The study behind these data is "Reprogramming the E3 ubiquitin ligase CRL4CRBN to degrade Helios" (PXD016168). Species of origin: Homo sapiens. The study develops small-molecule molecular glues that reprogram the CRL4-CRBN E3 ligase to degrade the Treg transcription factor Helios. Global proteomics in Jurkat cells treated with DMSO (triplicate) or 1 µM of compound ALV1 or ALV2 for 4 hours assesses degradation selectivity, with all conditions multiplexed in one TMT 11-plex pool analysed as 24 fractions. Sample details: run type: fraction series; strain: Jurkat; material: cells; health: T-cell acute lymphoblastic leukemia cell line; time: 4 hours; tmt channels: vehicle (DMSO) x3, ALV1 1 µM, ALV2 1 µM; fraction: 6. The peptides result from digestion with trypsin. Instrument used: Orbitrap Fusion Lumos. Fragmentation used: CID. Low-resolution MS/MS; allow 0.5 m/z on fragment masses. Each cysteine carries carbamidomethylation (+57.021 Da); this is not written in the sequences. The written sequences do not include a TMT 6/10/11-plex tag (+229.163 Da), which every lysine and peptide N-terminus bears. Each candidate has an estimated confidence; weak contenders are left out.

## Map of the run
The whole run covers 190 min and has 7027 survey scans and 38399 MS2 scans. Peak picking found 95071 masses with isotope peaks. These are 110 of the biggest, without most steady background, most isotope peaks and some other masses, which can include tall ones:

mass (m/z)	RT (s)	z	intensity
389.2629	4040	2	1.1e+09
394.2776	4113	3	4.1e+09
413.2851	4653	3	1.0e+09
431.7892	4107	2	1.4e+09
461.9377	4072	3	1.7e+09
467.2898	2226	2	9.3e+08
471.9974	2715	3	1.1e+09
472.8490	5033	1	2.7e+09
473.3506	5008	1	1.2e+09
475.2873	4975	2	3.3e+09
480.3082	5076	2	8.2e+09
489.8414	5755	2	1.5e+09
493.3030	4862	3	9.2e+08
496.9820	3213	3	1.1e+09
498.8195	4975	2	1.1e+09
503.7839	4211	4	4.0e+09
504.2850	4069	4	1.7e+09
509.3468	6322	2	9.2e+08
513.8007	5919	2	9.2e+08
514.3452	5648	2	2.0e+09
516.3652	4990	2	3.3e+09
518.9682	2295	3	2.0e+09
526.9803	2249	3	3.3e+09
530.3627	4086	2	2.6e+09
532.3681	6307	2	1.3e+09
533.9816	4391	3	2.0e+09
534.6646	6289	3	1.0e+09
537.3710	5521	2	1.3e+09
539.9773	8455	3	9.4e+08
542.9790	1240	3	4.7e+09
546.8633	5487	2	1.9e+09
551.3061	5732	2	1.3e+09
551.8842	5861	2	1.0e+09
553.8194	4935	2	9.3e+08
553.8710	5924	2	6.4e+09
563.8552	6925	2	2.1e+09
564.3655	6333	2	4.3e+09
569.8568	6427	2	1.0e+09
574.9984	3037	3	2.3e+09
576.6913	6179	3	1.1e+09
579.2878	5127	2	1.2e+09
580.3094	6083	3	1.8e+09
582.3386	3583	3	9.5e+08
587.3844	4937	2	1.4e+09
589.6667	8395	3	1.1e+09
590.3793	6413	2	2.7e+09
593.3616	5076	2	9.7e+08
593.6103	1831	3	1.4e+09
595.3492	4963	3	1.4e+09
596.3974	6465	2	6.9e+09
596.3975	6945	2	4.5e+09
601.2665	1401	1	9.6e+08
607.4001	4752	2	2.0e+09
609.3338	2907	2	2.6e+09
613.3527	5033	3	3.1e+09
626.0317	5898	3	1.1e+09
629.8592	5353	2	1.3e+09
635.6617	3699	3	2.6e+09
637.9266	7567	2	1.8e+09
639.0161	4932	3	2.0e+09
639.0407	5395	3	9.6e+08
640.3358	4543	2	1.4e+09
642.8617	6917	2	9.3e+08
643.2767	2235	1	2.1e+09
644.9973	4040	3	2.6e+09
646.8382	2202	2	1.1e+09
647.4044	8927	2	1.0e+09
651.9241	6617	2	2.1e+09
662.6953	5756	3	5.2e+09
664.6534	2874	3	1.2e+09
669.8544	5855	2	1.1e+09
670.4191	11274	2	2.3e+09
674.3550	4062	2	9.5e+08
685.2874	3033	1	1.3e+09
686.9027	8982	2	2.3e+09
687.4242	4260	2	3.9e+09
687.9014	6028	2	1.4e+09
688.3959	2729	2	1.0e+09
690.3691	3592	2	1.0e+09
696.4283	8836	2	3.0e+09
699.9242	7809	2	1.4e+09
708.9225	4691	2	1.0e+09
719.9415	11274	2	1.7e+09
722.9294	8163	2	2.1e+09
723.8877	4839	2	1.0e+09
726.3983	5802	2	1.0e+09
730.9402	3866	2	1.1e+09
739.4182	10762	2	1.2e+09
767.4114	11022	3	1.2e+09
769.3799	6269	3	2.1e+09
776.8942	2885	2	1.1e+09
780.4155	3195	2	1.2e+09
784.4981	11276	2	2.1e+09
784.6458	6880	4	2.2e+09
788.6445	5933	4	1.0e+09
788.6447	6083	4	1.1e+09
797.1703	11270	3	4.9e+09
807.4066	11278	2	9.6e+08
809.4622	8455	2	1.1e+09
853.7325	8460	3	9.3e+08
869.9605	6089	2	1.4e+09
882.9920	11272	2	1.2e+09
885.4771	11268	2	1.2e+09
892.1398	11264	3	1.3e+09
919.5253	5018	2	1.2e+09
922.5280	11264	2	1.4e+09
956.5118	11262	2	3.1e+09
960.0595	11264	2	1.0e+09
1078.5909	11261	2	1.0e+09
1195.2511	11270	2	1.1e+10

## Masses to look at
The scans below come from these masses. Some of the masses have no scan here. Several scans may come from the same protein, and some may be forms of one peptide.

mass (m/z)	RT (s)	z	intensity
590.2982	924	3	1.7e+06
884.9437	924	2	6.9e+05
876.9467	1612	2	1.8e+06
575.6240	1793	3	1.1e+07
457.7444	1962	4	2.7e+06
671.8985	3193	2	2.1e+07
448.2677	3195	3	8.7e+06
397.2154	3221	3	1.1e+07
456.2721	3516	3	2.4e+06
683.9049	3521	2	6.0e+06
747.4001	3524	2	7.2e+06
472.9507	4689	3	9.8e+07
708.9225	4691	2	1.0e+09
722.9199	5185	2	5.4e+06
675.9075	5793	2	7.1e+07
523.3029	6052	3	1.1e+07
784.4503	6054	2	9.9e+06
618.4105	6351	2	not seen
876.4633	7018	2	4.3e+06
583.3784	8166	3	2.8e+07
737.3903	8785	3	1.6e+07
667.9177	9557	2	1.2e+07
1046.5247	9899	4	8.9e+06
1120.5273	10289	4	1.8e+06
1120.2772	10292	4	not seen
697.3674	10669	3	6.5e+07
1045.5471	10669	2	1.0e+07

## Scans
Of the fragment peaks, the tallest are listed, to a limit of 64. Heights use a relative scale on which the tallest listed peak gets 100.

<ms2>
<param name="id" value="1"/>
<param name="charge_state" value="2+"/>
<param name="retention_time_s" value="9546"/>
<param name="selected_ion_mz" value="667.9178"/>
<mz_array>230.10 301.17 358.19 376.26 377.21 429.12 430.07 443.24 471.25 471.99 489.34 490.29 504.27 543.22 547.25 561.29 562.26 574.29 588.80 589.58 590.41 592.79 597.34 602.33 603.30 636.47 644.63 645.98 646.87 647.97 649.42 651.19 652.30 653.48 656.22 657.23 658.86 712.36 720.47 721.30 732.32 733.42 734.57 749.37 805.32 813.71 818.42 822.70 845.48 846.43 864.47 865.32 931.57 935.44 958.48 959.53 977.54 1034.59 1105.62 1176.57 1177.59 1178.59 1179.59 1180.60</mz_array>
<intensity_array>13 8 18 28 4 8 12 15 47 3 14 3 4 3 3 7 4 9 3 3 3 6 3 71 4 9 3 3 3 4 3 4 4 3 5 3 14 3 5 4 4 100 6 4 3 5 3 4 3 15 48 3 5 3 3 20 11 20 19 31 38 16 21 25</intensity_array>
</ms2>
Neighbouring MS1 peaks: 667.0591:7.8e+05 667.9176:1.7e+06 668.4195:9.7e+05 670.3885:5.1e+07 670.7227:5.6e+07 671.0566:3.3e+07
What each peak is: 376.26 y1, 489.34 y2, 636.47 y3, 733.42 y4, 864.47 y5, 977.54 y6, 1034.59 y7, 301.17 b1, 358.19 b2, 471.25 b3, 602.33 b4, 846.43 b6, 959.53 b7, 443.24 a3, 574.29 a4, 818.42 a6, 931.57 a7, 658.86 prec-H2O++, 377.21 y1 13C, 490.29 y2 13C, 603.30 b4 13C, 734.57 y4 13C, 865.32 y5 13C
Sequences that fit:
  AGIMPFLK: 99%

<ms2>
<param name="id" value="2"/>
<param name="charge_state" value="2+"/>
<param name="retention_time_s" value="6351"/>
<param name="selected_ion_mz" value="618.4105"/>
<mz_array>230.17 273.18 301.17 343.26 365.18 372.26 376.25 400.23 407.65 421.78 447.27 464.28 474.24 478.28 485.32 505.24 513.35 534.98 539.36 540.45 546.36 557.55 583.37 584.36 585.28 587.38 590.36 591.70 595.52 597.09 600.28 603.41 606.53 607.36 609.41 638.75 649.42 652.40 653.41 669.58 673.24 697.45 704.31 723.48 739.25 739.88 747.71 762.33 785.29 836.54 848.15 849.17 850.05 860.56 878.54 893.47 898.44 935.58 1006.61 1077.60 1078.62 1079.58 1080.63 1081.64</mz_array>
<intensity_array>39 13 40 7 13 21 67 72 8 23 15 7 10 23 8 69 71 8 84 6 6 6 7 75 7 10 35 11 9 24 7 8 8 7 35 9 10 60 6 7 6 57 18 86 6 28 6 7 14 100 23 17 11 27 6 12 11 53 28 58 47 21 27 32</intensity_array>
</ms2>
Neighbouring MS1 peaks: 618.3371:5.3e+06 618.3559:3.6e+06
What each peak is: 376.25 y1, 539.36 y2, 652.40 y3, 723.48 y4, 836.54 y5, 935.58 y6, 301.17 b1, 400.23 b2, 513.35 b3, 584.36 b4, 697.45 b5, 860.56 b6, 273.18 a1, 372.26 a2, 485.32 a3, 609.41 prec-H2O++, 540.45 y2 13C, 585.28 b4 13C, 653.41 y3 13C
Sequences that fit:
  AVLALYK: 99%

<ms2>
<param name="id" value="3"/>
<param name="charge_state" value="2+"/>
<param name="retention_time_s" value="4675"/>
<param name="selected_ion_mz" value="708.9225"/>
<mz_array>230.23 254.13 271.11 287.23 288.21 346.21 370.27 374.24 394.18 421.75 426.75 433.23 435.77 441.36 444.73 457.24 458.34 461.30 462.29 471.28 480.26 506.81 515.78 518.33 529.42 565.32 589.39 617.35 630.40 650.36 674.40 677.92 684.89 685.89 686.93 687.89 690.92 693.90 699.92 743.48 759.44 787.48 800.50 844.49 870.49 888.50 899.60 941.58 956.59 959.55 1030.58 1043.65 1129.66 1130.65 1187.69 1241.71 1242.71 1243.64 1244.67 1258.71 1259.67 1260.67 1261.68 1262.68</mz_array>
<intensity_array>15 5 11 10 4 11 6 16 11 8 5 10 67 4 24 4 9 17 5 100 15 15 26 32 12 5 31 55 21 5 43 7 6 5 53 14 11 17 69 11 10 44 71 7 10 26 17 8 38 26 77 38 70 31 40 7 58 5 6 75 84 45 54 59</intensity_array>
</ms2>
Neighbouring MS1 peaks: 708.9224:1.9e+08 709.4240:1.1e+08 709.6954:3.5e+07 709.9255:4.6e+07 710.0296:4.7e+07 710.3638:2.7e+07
What each peak is: 288.21 y2, 458.34 y4, 529.42 y5, 630.40 y6, 743.48 y7, 800.50 y8, 899.60 y9, 956.59 y10, 1043.65 y11, 1130.65 y12, 287.23 b1, 374.24 b2, 461.30 b3, 518.33 b4, 617.35 b5, 674.40 b6, 787.48 b7, 888.50 b8, 959.55 b9, 1030.58 b10, 1129.66 b11, 1242.71 b12, 271.11 y2-NH3, 370.27 y3-NH3, 870.49 b8-H2O, 941.58 b9-H2O, 346.21 a2, 433.23 a3, 589.39 a5, 759.44 a7, 699.92 prec-H2O++, 462.29 b3 13C, 1243.64 b12 13C
Sequences that fit:
  GSSGVGLTAAVLR: 99%

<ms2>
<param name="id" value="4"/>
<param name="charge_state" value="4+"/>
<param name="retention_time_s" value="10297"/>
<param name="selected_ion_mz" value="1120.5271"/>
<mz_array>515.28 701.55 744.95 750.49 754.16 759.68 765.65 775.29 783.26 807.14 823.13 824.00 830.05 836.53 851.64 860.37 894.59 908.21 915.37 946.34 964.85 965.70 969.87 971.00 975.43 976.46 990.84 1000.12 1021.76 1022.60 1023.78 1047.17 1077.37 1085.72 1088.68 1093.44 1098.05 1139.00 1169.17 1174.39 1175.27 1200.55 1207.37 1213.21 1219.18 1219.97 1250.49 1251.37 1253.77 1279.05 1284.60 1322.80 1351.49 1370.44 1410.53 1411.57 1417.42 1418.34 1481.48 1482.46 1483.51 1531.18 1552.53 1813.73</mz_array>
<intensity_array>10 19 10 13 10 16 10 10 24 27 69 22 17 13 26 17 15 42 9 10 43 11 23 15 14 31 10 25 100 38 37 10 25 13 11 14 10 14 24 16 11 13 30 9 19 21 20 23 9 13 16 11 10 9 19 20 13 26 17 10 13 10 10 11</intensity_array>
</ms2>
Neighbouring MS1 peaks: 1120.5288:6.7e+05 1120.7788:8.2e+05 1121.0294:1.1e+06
What each peak is: 515.28 y5, 860.37 y8, 975.43 y9, 1250.49 y11, 1410.53 y12, 1481.48 y13, 1552.53 y14, 1813.73 y16, 1219.18 y22++, 701.55 b10++, 765.65 b11++, 823.13 b12++, 851.64 b13++, 908.21 b14++, 964.85 b15++, 1021.76 b16++, 1174.39 b19++, 783.26 b19+++, 976.46 b24+++, 1000.12 b25+++, 1411.57 y12 13C, 1482.46 y13 13C
Sequences that fit:
  YAGRPLQCLIQDGILNPHAASCTCAACCDDMTLSGPVR selected as M+1: 95%

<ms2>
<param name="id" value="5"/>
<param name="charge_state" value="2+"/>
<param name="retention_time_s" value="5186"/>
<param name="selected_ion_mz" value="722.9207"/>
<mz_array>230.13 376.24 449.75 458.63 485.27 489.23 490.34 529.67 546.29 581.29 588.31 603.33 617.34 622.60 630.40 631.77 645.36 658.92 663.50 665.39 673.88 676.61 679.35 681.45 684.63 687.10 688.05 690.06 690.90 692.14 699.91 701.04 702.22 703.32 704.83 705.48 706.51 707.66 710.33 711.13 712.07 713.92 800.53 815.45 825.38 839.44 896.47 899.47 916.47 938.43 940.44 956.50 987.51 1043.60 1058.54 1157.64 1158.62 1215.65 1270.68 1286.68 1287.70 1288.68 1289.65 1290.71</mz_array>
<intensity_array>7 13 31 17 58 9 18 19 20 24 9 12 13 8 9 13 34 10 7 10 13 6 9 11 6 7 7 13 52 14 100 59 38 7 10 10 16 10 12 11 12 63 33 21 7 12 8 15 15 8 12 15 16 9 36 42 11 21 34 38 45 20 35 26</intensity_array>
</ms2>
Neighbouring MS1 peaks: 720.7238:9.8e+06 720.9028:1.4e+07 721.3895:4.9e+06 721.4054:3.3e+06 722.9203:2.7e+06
Relative to scan 3, the neutral mass is about 28.00 Da heavier. Shared peaks include that scan's y6, y8, y10 and y11. Shifted by that mass: scan 3's b3 to 489.23, b4 to 546.29, b5 to 645.36, b7 to 815.45, b8 to 916.47.
What each peak is: 630.40 y6, 800.53 y8, 956.50 y10, 1043.60 y11, 1158.62 y12, 489.23 b3, 546.29 b4, 645.36 b5, 815.45 b7, 916.47 b8, 987.51 b9, 1058.54 b10, 1157.64 b11, 1270.68 b12, 617.34 a5, 899.47 y9 or b8-NH3, 713.92 prec-H2O++
Sequences that fit:
  GS(+27.99)SGVGLTAAVLR: 75%
  GSS(+27.99)GVGLTAAVLR: 15%
The site of the modification is ambiguous.

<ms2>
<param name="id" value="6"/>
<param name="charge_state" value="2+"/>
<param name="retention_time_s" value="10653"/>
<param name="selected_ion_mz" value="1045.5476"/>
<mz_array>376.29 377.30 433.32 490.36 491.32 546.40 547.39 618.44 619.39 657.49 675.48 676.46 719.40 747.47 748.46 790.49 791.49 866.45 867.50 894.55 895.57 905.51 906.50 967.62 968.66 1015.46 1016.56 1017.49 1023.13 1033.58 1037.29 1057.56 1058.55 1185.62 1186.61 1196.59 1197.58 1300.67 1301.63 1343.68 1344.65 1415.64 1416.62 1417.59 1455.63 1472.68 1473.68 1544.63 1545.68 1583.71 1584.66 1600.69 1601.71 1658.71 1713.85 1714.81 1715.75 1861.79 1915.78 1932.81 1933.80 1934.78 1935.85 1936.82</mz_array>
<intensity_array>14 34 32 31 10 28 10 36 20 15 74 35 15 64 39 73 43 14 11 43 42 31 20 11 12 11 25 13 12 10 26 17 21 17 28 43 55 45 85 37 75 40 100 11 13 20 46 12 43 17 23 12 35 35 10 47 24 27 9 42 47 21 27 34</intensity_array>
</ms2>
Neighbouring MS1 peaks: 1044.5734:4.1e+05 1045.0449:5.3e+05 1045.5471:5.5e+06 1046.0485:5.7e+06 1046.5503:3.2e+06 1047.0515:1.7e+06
What each peak is: 376.29 y1, 433.32 y2, 546.40 y3, 675.48 y4, 790.49 y5, 905.51 y6, 1033.58 y7, 1196.59 y8, 1343.68 y9, 1472.68 y10, 1600.69 y11, 1713.85 y12, 377.30 b1, 490.36 b2, 618.44 b3, 747.47 b4, 894.55 b5, 1057.56 b6, 1185.62 b7, 1300.67 b8, 1415.64 b9, 1544.63 b10, 1714.81 b12, 657.49 y4-H2O, 1015.46 y7-H2O, 1016.56 y7-NH3, 1455.63 y10-NH3, 1583.71 y11-NH3, 719.40 a4, 866.45 a5, 491.32 b2 13C, 547.39 y3 13C, 619.39 b3 13C, 676.46 y4 13C, 748.46 b4 13C, 791.49 y5 13C, 906.50 y6 13C, 1017.49 y7-NH3 13C, 1715.75 b12 13C
Sequences that fit:
  FLQEFYQDDELGK: 99%

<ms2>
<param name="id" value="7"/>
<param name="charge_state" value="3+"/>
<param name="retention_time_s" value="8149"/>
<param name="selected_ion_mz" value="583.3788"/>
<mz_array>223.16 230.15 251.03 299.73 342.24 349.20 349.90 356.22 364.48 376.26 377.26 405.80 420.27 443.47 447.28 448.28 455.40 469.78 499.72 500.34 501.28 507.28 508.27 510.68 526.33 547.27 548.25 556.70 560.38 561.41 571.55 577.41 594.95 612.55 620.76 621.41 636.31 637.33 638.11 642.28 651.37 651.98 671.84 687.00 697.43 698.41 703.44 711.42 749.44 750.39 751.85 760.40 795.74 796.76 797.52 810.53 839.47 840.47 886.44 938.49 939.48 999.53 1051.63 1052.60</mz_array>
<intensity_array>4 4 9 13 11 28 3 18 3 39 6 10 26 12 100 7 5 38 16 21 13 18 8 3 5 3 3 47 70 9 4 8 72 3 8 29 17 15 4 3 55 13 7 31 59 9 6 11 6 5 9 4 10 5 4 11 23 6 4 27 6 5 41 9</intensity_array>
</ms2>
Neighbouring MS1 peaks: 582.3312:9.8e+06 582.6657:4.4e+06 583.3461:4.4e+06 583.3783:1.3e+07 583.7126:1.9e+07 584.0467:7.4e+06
What each peak is: 376.26 y1, 447.28 y2, 560.38 y3, 697.43 y4, 349.20 y4++, 810.53 y5, 405.80 y5++, 455.40 y6++, 703.44 y11++, 299.73 b4++, 711.42 b5, 356.22 b5++, 839.47 b6, 420.27 b6++, 938.49 b7, 469.78 b7++, 1051.63 b8, 526.33 b8++, 594.95 b9++, 651.37 b10++, 687.00 b11++, 377.26 y1 13C, 448.28 y2 13C, 561.41 y3 13C, 698.41 y4 13C, 840.47 b6 13C, 939.48 b7 13C, 1052.60 b8 13C
Sequences that fit:
  LTGPIQVIHLAK: 99%

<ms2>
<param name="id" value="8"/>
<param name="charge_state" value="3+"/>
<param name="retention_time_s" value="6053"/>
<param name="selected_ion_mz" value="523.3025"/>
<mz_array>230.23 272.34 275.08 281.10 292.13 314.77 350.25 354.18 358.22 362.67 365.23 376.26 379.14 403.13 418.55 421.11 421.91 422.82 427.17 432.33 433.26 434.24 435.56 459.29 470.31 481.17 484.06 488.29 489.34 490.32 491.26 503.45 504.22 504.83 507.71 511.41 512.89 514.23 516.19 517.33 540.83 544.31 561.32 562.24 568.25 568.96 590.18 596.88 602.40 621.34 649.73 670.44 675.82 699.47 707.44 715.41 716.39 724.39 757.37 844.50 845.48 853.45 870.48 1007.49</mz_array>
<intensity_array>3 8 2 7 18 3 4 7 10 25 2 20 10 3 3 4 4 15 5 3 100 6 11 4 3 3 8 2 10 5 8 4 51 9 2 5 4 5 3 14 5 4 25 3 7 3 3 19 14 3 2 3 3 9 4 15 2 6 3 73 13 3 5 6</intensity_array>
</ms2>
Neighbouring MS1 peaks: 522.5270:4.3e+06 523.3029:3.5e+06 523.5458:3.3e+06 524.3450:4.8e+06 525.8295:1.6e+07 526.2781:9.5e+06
What each peak is: 376.26 y1, 433.26 y2, 561.32 y3, 724.39 y4, 362.67 y4++, 853.45 y5, 427.17 y5++, 484.06 y6++, 602.40 b3, 715.41 b4, 844.50 b5, 422.82 b5++, 1007.49 b6, 504.22 b6++, 568.25 b7++, 596.88 b8++, 544.31 y3-NH3, 358.22 b4++ or y1-H2O, 517.33 prec-H2O+++, 434.24 y2 13C, 562.24 y3 13C, 716.39 b4 13C, 845.48 b5 13C
Sequences that fit:
  LCVLEYQGK: 99%

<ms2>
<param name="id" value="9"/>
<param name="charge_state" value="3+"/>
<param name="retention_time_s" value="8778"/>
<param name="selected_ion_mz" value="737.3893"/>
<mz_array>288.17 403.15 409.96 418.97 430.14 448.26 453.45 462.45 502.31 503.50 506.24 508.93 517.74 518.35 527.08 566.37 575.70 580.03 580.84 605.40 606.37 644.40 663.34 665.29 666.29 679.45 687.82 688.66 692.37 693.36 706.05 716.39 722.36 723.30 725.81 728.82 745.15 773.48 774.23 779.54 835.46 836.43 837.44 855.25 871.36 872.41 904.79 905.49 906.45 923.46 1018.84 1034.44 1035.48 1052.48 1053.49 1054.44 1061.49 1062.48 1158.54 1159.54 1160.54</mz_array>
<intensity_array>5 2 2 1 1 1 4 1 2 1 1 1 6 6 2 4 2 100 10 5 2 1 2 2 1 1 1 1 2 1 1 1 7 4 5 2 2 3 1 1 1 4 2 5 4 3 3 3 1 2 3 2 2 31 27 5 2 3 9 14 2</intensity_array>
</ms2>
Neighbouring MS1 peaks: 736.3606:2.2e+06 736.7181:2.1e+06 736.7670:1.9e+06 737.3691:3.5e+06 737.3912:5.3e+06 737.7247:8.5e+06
What each peak is: 288.17 y2, 403.15 y3, 502.31 y4, 722.36 y6, 1061.49 y9, 1158.54 y10, 580.03 y10++, 605.40 b3, 692.37 b4, 836.43 b6, 923.46 b7, 1052.48 b8, 773.48 b13++, 905.49 b7-H2O, 566.37 b9-H2O++, 606.37 b3 13C, 693.36 b4 13C, 723.30 y6 13C, 837.44 b6 13C, 906.45 b7-H2O 13C
Sequences that fit:
  YIVSSGSEPPELGYVDIR: 99%

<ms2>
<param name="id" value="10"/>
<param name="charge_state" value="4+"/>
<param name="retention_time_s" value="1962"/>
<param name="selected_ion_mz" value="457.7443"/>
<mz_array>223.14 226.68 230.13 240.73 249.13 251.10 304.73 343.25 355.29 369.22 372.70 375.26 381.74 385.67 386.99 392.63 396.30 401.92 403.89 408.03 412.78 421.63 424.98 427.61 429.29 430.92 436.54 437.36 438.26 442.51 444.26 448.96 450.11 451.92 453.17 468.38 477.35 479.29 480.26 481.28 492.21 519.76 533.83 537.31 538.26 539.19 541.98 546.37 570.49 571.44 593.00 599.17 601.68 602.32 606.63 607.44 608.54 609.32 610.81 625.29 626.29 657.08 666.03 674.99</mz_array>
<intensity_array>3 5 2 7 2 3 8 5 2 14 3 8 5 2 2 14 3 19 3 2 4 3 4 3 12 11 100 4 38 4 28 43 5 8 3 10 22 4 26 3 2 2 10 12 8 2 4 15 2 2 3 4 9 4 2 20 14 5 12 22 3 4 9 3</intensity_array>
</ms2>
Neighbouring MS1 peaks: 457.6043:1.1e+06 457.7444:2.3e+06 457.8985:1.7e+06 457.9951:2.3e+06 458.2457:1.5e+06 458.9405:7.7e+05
What each peak is: 375.26 y3, 538.26 y4, 625.29 y5, 438.26 y7++, 546.37 y9++, 610.81 y10++, 343.25 b1, 480.26 b2, 304.73 b3++, 369.22 b4++, 477.35 b6++, 533.83 b7++, 468.38 b6-H2O++, 481.28 b2 13C, 539.19 y4 13C, 626.29 y5 13C
Sequences that fit:
  IHQESELHSYLSR: 99%

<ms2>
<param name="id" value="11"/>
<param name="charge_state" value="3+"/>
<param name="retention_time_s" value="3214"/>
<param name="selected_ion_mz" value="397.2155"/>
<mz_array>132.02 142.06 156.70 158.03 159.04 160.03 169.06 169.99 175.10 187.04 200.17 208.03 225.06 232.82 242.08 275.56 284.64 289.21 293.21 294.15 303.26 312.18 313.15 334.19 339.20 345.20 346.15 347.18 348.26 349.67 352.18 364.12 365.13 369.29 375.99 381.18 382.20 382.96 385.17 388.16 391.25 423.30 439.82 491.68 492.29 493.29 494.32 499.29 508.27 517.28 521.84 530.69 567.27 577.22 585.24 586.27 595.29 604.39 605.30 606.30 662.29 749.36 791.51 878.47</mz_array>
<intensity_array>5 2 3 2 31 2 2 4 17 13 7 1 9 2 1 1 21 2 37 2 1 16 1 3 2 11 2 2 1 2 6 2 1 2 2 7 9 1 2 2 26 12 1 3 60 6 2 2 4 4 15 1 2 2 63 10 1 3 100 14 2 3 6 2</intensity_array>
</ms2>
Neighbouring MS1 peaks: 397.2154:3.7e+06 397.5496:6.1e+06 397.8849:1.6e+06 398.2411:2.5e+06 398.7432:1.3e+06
What each peak is: 175.10 y1, 312.18 y2, 156.70 y2++, 200.17 y3++, 585.24 y4, 293.21 y4++, 349.67 y5++, 423.30 y6++, 345.20 b1, 492.29 b2, 605.30 b3, 791.51 b4, 878.47 b5, 508.27 b6++, 381.18 y3-H2O, 382.20 y3-NH3, 567.27 y4-H2O, 499.29 b6-H2O++, 284.64 y4-NH3++ or y4-H2O++, 391.25 prec-H2O+++, 159.04 Imm-W, 493.29 b2 13C, 586.27 y4 13C, 606.30 b3 13C
Sequences that fit:
  DFLWSHR: 99%

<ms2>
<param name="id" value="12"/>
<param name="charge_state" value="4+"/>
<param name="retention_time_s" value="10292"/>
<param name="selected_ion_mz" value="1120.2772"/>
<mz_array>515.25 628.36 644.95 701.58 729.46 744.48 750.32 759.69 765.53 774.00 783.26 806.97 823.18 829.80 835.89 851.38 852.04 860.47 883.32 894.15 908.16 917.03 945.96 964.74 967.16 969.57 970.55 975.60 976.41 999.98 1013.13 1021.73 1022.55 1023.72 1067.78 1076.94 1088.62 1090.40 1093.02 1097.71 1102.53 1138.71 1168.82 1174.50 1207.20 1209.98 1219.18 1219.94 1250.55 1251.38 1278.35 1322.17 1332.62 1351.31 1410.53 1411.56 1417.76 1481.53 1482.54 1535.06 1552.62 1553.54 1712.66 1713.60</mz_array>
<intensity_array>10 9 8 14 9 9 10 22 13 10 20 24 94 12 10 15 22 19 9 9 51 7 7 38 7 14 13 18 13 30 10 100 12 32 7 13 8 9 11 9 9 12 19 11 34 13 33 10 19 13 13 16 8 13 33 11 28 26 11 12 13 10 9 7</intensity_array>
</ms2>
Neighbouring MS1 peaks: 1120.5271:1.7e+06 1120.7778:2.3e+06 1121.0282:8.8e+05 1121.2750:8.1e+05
What each peak is: 515.25 y5, 628.36 y6, 729.46 y7, 860.47 y8, 975.60 y9, 1090.40 y10, 1250.55 y11, 1410.53 y12, 1481.53 y13, 1552.62 y14, 1712.66 y15, 1219.18 y22++, 1332.62 y24++, 1417.76 y26++, 644.95 b9++, 701.58 b10++, 765.53 b11++, 823.18 b12++, 908.16 b14++, 964.74 b15++, 1021.73 b16++, 1138.71 b18++, 1174.50 b19++, 783.26 b19+++, 835.89 b21+++, 999.98 b25+++, 1535.06 b26++, 1023.72 b26+++, 1168.82 b29+++, 1207.20 b30+++, 1322.17 b33+++, 1093.02 y20-H2O++, 851.38 b13++ or y23+++, 1209.98 b20++ or y22-H2O++, 976.41 y9 13C, 1251.38 y11 13C, 1411.56 y12 13C, 1482.54 y13 13C, 1553.54 y14 13C, 1713.60 y15 13C
Sequences that fit:
  YAGRPLQCLIQDGILNPHAASCTCAACCDDMTLSGPVR: 99%

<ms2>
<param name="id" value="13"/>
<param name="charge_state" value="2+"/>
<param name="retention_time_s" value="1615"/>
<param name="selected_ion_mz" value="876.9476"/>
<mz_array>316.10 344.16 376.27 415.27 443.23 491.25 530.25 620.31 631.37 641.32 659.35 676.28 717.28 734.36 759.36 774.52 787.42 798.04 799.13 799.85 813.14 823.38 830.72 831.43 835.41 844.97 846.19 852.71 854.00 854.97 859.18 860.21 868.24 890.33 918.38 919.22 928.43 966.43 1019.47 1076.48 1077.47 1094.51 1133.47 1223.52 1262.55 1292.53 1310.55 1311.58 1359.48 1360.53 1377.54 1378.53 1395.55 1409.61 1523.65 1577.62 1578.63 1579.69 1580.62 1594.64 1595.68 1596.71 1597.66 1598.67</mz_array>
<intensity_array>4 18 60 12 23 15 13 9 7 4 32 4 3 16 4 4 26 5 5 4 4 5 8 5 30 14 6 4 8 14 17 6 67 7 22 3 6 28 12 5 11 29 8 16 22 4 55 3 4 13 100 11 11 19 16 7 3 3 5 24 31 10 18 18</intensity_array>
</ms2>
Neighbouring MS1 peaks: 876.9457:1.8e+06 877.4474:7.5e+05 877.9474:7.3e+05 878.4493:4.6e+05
What each peak is: 376.27 y1, 491.25 y2, 620.31 y3, 734.36 y4, 835.41 y5, 966.43 y6, 1094.51 y7, 1223.52 y8, 1310.55 y9, 1409.61 y10, 344.16 b1, 443.23 b2, 530.25 b3, 659.35 b4, 787.42 b5, 918.38 b6, 1019.47 b7, 1133.47 b8, 1262.55 b9, 1377.54 b10, 717.28 y4-NH3, 1076.48 y7-H2O, 1077.47 y7-NH3, 1292.53 y9-H2O, 641.32 b4-H2O, 1359.48 b10-H2O, 1360.53 b10-NH3, 316.10 a1, 415.27 a2, 631.37 a4, 759.36 a5, 890.33 a6, 868.24 prec-H2O++, 919.22 b6 13C, 1311.58 y9 13C, 1378.53 b10 13C
Sequences that fit:
  NVSEQMTNEDK: 99%

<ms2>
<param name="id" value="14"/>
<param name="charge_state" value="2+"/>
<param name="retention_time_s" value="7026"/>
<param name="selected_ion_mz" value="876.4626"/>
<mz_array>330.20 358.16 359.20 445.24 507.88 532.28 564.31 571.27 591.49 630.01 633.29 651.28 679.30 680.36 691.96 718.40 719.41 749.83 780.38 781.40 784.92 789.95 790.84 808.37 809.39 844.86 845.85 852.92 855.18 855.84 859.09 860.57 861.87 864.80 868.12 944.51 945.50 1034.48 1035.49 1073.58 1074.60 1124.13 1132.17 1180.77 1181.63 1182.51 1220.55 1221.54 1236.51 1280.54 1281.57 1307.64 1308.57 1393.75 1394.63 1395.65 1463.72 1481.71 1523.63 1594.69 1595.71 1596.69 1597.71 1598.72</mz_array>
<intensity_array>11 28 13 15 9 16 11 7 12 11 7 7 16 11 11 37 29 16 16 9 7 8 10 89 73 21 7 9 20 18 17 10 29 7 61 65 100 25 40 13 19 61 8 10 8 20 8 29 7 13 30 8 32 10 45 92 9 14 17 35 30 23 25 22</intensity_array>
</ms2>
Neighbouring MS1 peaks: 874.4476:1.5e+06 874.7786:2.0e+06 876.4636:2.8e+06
What each peak is: 359.20 y3, 571.27 y5, 718.40 y6, 944.51 y8, 1073.58 y9, 1220.55 y10, 1307.64 y11, 1394.63 y12, 358.16 b1, 445.24 b2, 532.28 b3, 679.30 b4, 808.37 b5, 1034.48 b7, 1280.54 b9, 1393.75 b10, 1463.72 b11-NH3, 330.20 a1, 651.28 a4, 780.38 a5
Sequences that fit:
  QSSFEPEFVISPR: 99%

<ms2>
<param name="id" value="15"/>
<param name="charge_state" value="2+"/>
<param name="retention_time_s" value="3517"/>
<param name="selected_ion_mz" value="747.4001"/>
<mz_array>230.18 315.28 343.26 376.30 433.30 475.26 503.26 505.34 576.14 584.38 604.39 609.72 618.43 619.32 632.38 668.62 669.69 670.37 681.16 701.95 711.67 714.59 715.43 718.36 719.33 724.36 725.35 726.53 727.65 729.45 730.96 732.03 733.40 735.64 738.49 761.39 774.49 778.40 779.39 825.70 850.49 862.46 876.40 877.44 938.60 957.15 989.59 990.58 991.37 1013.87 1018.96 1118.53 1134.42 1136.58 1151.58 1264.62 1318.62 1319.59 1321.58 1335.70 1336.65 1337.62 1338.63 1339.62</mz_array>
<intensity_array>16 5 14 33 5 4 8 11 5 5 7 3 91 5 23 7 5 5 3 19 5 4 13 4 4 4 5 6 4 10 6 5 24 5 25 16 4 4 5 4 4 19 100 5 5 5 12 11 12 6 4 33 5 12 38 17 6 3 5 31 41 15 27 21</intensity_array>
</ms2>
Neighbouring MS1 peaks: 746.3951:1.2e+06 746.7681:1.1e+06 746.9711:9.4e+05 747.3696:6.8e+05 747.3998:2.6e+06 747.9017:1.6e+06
What each peak is: 376.30 y1, 505.34 y2, 618.43 y3, 733.40 y4, 862.46 y5, 991.37 y6, 1151.58 y7, 343.26 b1, 503.26 b2, 632.38 b3, 761.39 b4, 876.40 b5, 989.59 b6, 1118.53 b7, 715.43 y4-H2O, 315.28 a1, 475.26 a2, 604.39 a3, 738.49 prec-H2O++, 619.32 y3 13C, 877.44 b5 13C
Sequences that fit:
  LCEEDLEK: 99%

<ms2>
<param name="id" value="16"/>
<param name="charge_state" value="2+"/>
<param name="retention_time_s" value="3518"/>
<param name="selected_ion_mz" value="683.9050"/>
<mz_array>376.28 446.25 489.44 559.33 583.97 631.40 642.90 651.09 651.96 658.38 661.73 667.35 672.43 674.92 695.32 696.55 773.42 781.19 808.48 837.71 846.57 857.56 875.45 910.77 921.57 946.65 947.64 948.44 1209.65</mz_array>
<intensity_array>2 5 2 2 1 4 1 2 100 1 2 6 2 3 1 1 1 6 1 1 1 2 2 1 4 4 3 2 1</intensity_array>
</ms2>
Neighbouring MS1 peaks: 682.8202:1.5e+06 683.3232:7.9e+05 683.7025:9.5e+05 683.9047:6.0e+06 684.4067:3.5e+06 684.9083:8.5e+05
What each peak is: 376.28 y1, 921.57 y6, 446.25 b2, 559.33 b3, 672.43 b4, 773.42 b5, 674.92 prec-H2O++
Sequences that fit:
  TDLITAM(+15.99)K: 90%

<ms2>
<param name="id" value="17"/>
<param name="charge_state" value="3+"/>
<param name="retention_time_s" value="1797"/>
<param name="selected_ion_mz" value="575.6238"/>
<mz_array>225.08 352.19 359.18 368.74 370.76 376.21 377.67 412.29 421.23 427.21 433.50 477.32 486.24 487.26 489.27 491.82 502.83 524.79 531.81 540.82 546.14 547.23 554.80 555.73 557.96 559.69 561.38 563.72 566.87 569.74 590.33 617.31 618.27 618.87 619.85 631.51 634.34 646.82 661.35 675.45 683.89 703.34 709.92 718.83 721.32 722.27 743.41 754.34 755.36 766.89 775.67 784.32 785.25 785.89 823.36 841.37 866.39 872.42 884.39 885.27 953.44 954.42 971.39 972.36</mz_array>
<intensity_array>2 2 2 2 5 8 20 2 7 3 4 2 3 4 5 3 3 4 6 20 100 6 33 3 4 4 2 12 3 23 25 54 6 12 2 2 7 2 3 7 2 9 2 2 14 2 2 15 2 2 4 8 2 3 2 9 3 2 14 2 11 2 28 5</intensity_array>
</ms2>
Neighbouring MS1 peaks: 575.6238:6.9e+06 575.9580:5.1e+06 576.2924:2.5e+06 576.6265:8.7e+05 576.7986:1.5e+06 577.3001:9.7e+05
What each peak is: 376.21 y3, 489.27 y4, 617.31 y6, 754.34 y7, 377.67 y7++, 841.37 y8, 421.23 y8++, 502.83 y9++, 683.89 y13++, 359.18 b1, 487.26 b3, 634.34 b4, 721.32 b5, 884.39 b6, 971.39 b7, 486.24 b7++, 554.80 b8++, 590.33 b9++, 618.87 b10++, 703.34 b5-H2O, 866.39 b6-H2O, 953.44 b7-H2O, 546.14 y10++ or y5, 569.74 prec-H2O+++, 618.27 y6 13C, 722.27 b5 13C, 755.36 y7 13C, 885.27 b6 13C, 954.42 b7-H2O 13C, 972.36 b7 13C
Sequences that fit:
  EAGFSYSHAGLSNR: 99%

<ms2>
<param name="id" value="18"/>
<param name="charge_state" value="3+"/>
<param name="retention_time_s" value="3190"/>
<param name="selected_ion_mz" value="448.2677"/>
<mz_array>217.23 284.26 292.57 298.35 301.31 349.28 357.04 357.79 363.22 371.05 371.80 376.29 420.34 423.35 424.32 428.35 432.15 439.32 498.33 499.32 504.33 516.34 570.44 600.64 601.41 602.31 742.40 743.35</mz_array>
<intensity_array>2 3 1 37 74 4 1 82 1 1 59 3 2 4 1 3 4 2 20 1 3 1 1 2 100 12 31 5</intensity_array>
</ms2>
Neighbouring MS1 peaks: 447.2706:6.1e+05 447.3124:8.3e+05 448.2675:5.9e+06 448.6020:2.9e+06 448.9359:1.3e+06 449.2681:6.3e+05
What each peak is: 376.29 y1, 504.33 y2, 601.41 y3, 301.31 y3++, 423.35 y5++, 498.33 b3, 298.35 b4++, 742.40 b5, 371.80 b5++, 420.34 b6++, 499.32 b3 13C, 602.31 y3 13C, 743.35 b5 13C
Sequences that fit:
  GPNPFPQK: 99%

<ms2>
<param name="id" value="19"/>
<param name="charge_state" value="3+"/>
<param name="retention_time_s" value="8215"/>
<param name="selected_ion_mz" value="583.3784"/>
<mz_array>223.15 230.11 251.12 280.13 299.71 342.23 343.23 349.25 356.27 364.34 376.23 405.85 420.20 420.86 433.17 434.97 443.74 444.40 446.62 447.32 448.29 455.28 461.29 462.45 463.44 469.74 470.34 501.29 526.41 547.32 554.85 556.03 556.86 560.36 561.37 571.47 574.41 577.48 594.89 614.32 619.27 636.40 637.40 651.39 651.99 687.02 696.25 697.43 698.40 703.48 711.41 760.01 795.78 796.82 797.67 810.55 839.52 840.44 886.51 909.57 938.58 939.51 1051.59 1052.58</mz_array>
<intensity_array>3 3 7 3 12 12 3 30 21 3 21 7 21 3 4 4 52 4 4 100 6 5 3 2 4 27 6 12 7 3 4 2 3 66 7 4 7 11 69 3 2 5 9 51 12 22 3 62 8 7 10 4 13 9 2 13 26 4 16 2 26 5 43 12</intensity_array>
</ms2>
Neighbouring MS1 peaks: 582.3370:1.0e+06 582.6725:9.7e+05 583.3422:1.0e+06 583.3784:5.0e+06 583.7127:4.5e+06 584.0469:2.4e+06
Same precursor as scan 7. The peaks in common include that scan's y2, y3, y4, y4++, y5, y5++, y6++ and y11++.
What each peak is: 376.23 y1, 447.32 y2, 560.36 y3, 697.43 y4, 349.25 y4++, 810.55 y5, 405.85 y5++, 909.57 y6, 455.28 y6++, 703.48 y11++, 444.40 b2, 501.29 b3, 299.71 b4++, 711.41 b5, 356.27 b5++, 839.52 b6, 420.20 b6++, 938.58 b7, 469.74 b7++, 1051.59 b8, 526.41 b8++, 594.89 b9++, 651.39 b10++, 687.02 b11++, 577.48 prec-H2O+++, 448.29 y2 13C, 561.37 y3 13C, 698.40 y4 13C, 840.44 b6 13C, 939.51 b7 13C, 1052.58 b8 13C
Sequences that fit:
  LTGPIQVIHLAK: 99%

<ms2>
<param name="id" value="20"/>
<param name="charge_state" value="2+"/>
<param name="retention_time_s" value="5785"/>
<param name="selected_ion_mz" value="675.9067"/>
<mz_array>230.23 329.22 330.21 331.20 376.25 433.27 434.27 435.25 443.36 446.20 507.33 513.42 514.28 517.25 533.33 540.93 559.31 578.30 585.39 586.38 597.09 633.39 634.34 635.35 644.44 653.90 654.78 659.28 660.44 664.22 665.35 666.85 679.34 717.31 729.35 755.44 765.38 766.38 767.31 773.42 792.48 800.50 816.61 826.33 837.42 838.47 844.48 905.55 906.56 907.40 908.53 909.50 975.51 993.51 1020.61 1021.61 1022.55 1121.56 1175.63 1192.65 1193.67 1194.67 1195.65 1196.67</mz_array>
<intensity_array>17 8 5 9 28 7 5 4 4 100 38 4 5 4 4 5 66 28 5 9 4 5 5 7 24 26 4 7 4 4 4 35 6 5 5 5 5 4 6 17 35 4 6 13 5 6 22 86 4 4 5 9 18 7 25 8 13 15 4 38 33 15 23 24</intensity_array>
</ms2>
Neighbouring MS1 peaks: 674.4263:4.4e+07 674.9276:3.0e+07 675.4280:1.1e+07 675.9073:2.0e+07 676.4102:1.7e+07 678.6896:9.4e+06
Compared with scan 16, the neutral mass is about 16.00 Da lighter. The peaks in common include that scan's b2, b3, b5 and y1. Moved by the same mass: scan 16's y6 to 905.55.
What each peak is: 376.25 y1, 507.33 y2, 578.30 y3, 679.34 y4, 792.48 y5, 905.55 y6, 1020.61 y7, 331.20 b1, 446.20 b2, 559.31 b3, 773.42 b5, 844.48 b6, 975.51 b7, 755.44 b5-H2O, 644.44 a4, 666.85 prec-H2O++, 906.56 y6 13C, 1021.61 y7 13C
Sequences that fit:
  TDLITAMK: 99%

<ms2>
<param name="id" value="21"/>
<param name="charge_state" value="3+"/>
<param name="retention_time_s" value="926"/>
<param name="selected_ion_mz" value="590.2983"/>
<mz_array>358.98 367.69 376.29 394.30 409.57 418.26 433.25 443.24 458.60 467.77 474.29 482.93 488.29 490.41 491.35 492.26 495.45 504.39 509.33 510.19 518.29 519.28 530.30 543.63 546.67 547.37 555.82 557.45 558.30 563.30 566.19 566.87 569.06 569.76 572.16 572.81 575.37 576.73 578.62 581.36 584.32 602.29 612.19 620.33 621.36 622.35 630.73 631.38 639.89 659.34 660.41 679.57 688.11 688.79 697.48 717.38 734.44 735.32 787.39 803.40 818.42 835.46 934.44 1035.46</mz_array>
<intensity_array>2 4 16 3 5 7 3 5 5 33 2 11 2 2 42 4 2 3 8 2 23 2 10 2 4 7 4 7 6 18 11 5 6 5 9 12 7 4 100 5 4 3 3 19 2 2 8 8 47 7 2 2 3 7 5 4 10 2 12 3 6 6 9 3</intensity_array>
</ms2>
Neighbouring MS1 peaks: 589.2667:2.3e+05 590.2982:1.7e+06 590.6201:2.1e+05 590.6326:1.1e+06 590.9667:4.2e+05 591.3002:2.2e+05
Relative to scan 13, the neutral mass is about 15.99 Da heavier. The peaks in common include that scan's b3, b4, b5, y1, y2, y3, y4 and y5. Moved by the same mass: scan 13's b6 to 934.44, b7 to 1035.46.
What each peak is: 376.29 y1, 491.35 y2, 620.33 y3, 734.44 y4, 835.46 y5, 418.26 y5++, 555.82 y7++, 443.24 b2, 530.30 b3, 659.34 b4, 787.39 b5, 934.44 b6, 467.77 b6++, 1035.46 b7, 518.29 b7++, 639.89 b9++, 474.29 y2-NH3, 602.29 y3-H2O, 717.38 y4-NH3, 482.93 y6-H2O++, 509.33 b7-H2O++, 566.19 b8-H2O++, 630.73 b9-H2O++, 492.26 y2 13C, 621.36 y3 13C, 660.41 b4 13C, 735.32 y4 13C
Sequences that fit:
  NVSEQM(+15.99)TNEDK: 99%

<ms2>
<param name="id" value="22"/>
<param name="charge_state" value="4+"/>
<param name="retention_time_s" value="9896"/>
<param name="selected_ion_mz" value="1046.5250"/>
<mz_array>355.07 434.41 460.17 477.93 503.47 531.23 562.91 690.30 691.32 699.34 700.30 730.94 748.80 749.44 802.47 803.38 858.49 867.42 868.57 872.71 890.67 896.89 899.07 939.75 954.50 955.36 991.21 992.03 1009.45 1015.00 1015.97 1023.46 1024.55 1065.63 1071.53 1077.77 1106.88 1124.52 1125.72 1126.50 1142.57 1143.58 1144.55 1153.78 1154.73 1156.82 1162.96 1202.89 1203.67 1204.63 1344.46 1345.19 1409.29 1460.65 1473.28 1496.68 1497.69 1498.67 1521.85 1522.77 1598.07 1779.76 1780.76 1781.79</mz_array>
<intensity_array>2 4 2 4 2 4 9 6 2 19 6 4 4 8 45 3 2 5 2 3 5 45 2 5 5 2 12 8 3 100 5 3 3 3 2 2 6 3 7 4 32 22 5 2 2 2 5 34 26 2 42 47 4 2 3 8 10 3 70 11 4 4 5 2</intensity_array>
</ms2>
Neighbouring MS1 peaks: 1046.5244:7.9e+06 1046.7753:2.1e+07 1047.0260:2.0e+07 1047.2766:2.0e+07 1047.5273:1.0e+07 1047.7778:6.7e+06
What each peak is: 690.30 y6, 899.07 y16++, 991.21 y18++, 1125.72 y21++, 1202.89 y23++, 802.47 y23+++, 1344.46 y25++, 896.89 y25+++, 1015.00 y28+++, 460.17 b2, 531.23 b3, 699.34 b5, 867.42 b7, 954.50 b8, 1142.57 b10, 1496.68 b13, 1023.46 b9-H2O, 1124.52 b10-H2O, 562.91 b10-H2O++, 691.32 y6 13C, 700.30 b5 13C, 868.57 b7 13C, 955.36 b8 13C, 1143.58 b10 13C
Sequences that fit:
  TEAPAPASSTPQEPWPGPTAPSPTSRPPWAVDPAFAER: 90%

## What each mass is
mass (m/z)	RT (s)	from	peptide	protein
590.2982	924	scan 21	NVSEQM(+15.99)TNEDK	RMI1
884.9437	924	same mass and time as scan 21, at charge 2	NVSEQM(+15.99)TNEDK	RMI1
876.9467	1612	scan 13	NVSEQMTNEDK	RMI1
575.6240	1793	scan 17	EAGFSYSHAGLSNR	PIK3CA
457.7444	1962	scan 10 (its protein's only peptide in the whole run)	IHQESELHSYLSR	STUB1 (rests on one peptide)
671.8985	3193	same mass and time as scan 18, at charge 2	GPNPFPQK	UBR2
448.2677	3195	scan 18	GPNPFPQK	UBR2
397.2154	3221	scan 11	DFLWSHR	PIK3CA
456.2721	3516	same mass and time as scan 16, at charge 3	TDLITAM(+15.99)K	JADE1 (or a close relative)
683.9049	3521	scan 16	TDLITAM(+15.99)K	JADE1 (or a close relative)
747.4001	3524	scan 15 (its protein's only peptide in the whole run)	LCEEDLEK	ZHX2 (rests on one peptide)
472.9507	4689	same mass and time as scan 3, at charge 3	GSSGVGLTAAVLR	MCM7
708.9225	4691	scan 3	GSSGVGLTAAVLR	MCM7
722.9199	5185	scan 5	GS(+27.99)SGVGLTAAVLR (site uncertain)	MCM7
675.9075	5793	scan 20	TDLITAMK	JADE1 (or a close relative)
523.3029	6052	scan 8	LCVLEYQGK	PIK3CA
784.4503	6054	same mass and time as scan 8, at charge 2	LCVLEYQGK	PIK3CA
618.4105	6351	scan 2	AVLALYK	UBR2 (or a close relative)
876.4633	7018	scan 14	QSSFEPEFVISPR	RMI1
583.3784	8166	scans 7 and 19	LTGPIQVIHLAK	FYB1
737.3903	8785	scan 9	YIVSSGSEPPELGYVDIR	JADE1
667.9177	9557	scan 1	AGIMPFLK	UBR2
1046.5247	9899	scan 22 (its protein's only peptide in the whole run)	TEAPAPASSTPQEPWPGPTAPSPTSRPPWAVDPAFAER	PDLIM7 (rests on one peptide)
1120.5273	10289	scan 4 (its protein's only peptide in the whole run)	YAGRPLQCLIQDGILNPHAASCTCAACCDDMTLSGPVR selected as M+1	DEAF1 (rests on one peptide)
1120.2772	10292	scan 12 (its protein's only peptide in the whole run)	YAGRPLQCLIQDGILNPHAASCTCAACCDDMTLSGPVR	DEAF1 (rests on one peptide)
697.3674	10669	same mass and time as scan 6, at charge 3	FLQEFYQDDELGK	MCM7
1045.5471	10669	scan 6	FLQEFYQDDELGK	MCM7

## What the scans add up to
- Scans 1, 2 and 18: 3 peptides of E3 ubiquitin-protein ligase UBR2 (UBR2, Q8IWV8). These scans cover residues 53-60, 1479-1485 and 1510-1517 of its 1755 residues. 1 of the peptides could also come from a close relative.
- Scans 3, 5 and 6: 2 peptides of DNA replication licensing factor MCM7 (MCM7, P33993). These scans cover residues 16-28 and 408-420 of its 719 residues.
- Scans 8, 11 and 17: 3 peptides of Phosphatidylinositol 4,5-bisphosphate 3-kinase catalytic subunit alpha isoform (PIK3CA, P42336). These scans cover residues 241-249, 503-516 and 549-555 of its 1068 residues.
- Scans 9, 16 and 20: 2 peptides of Protein Jade-1 (JADE1, Q6IE81). These scans cover residues 50-57 and 115-132 of its 842 residues. 1 of the peptides could also come from a close relative.
- Scans 13, 14 and 21: 2 peptides of RecQ-mediated genome instability protein 1 (RMI1, Q9H9A7). These scans cover residues 282-294 and 377-387 of its 625 residues.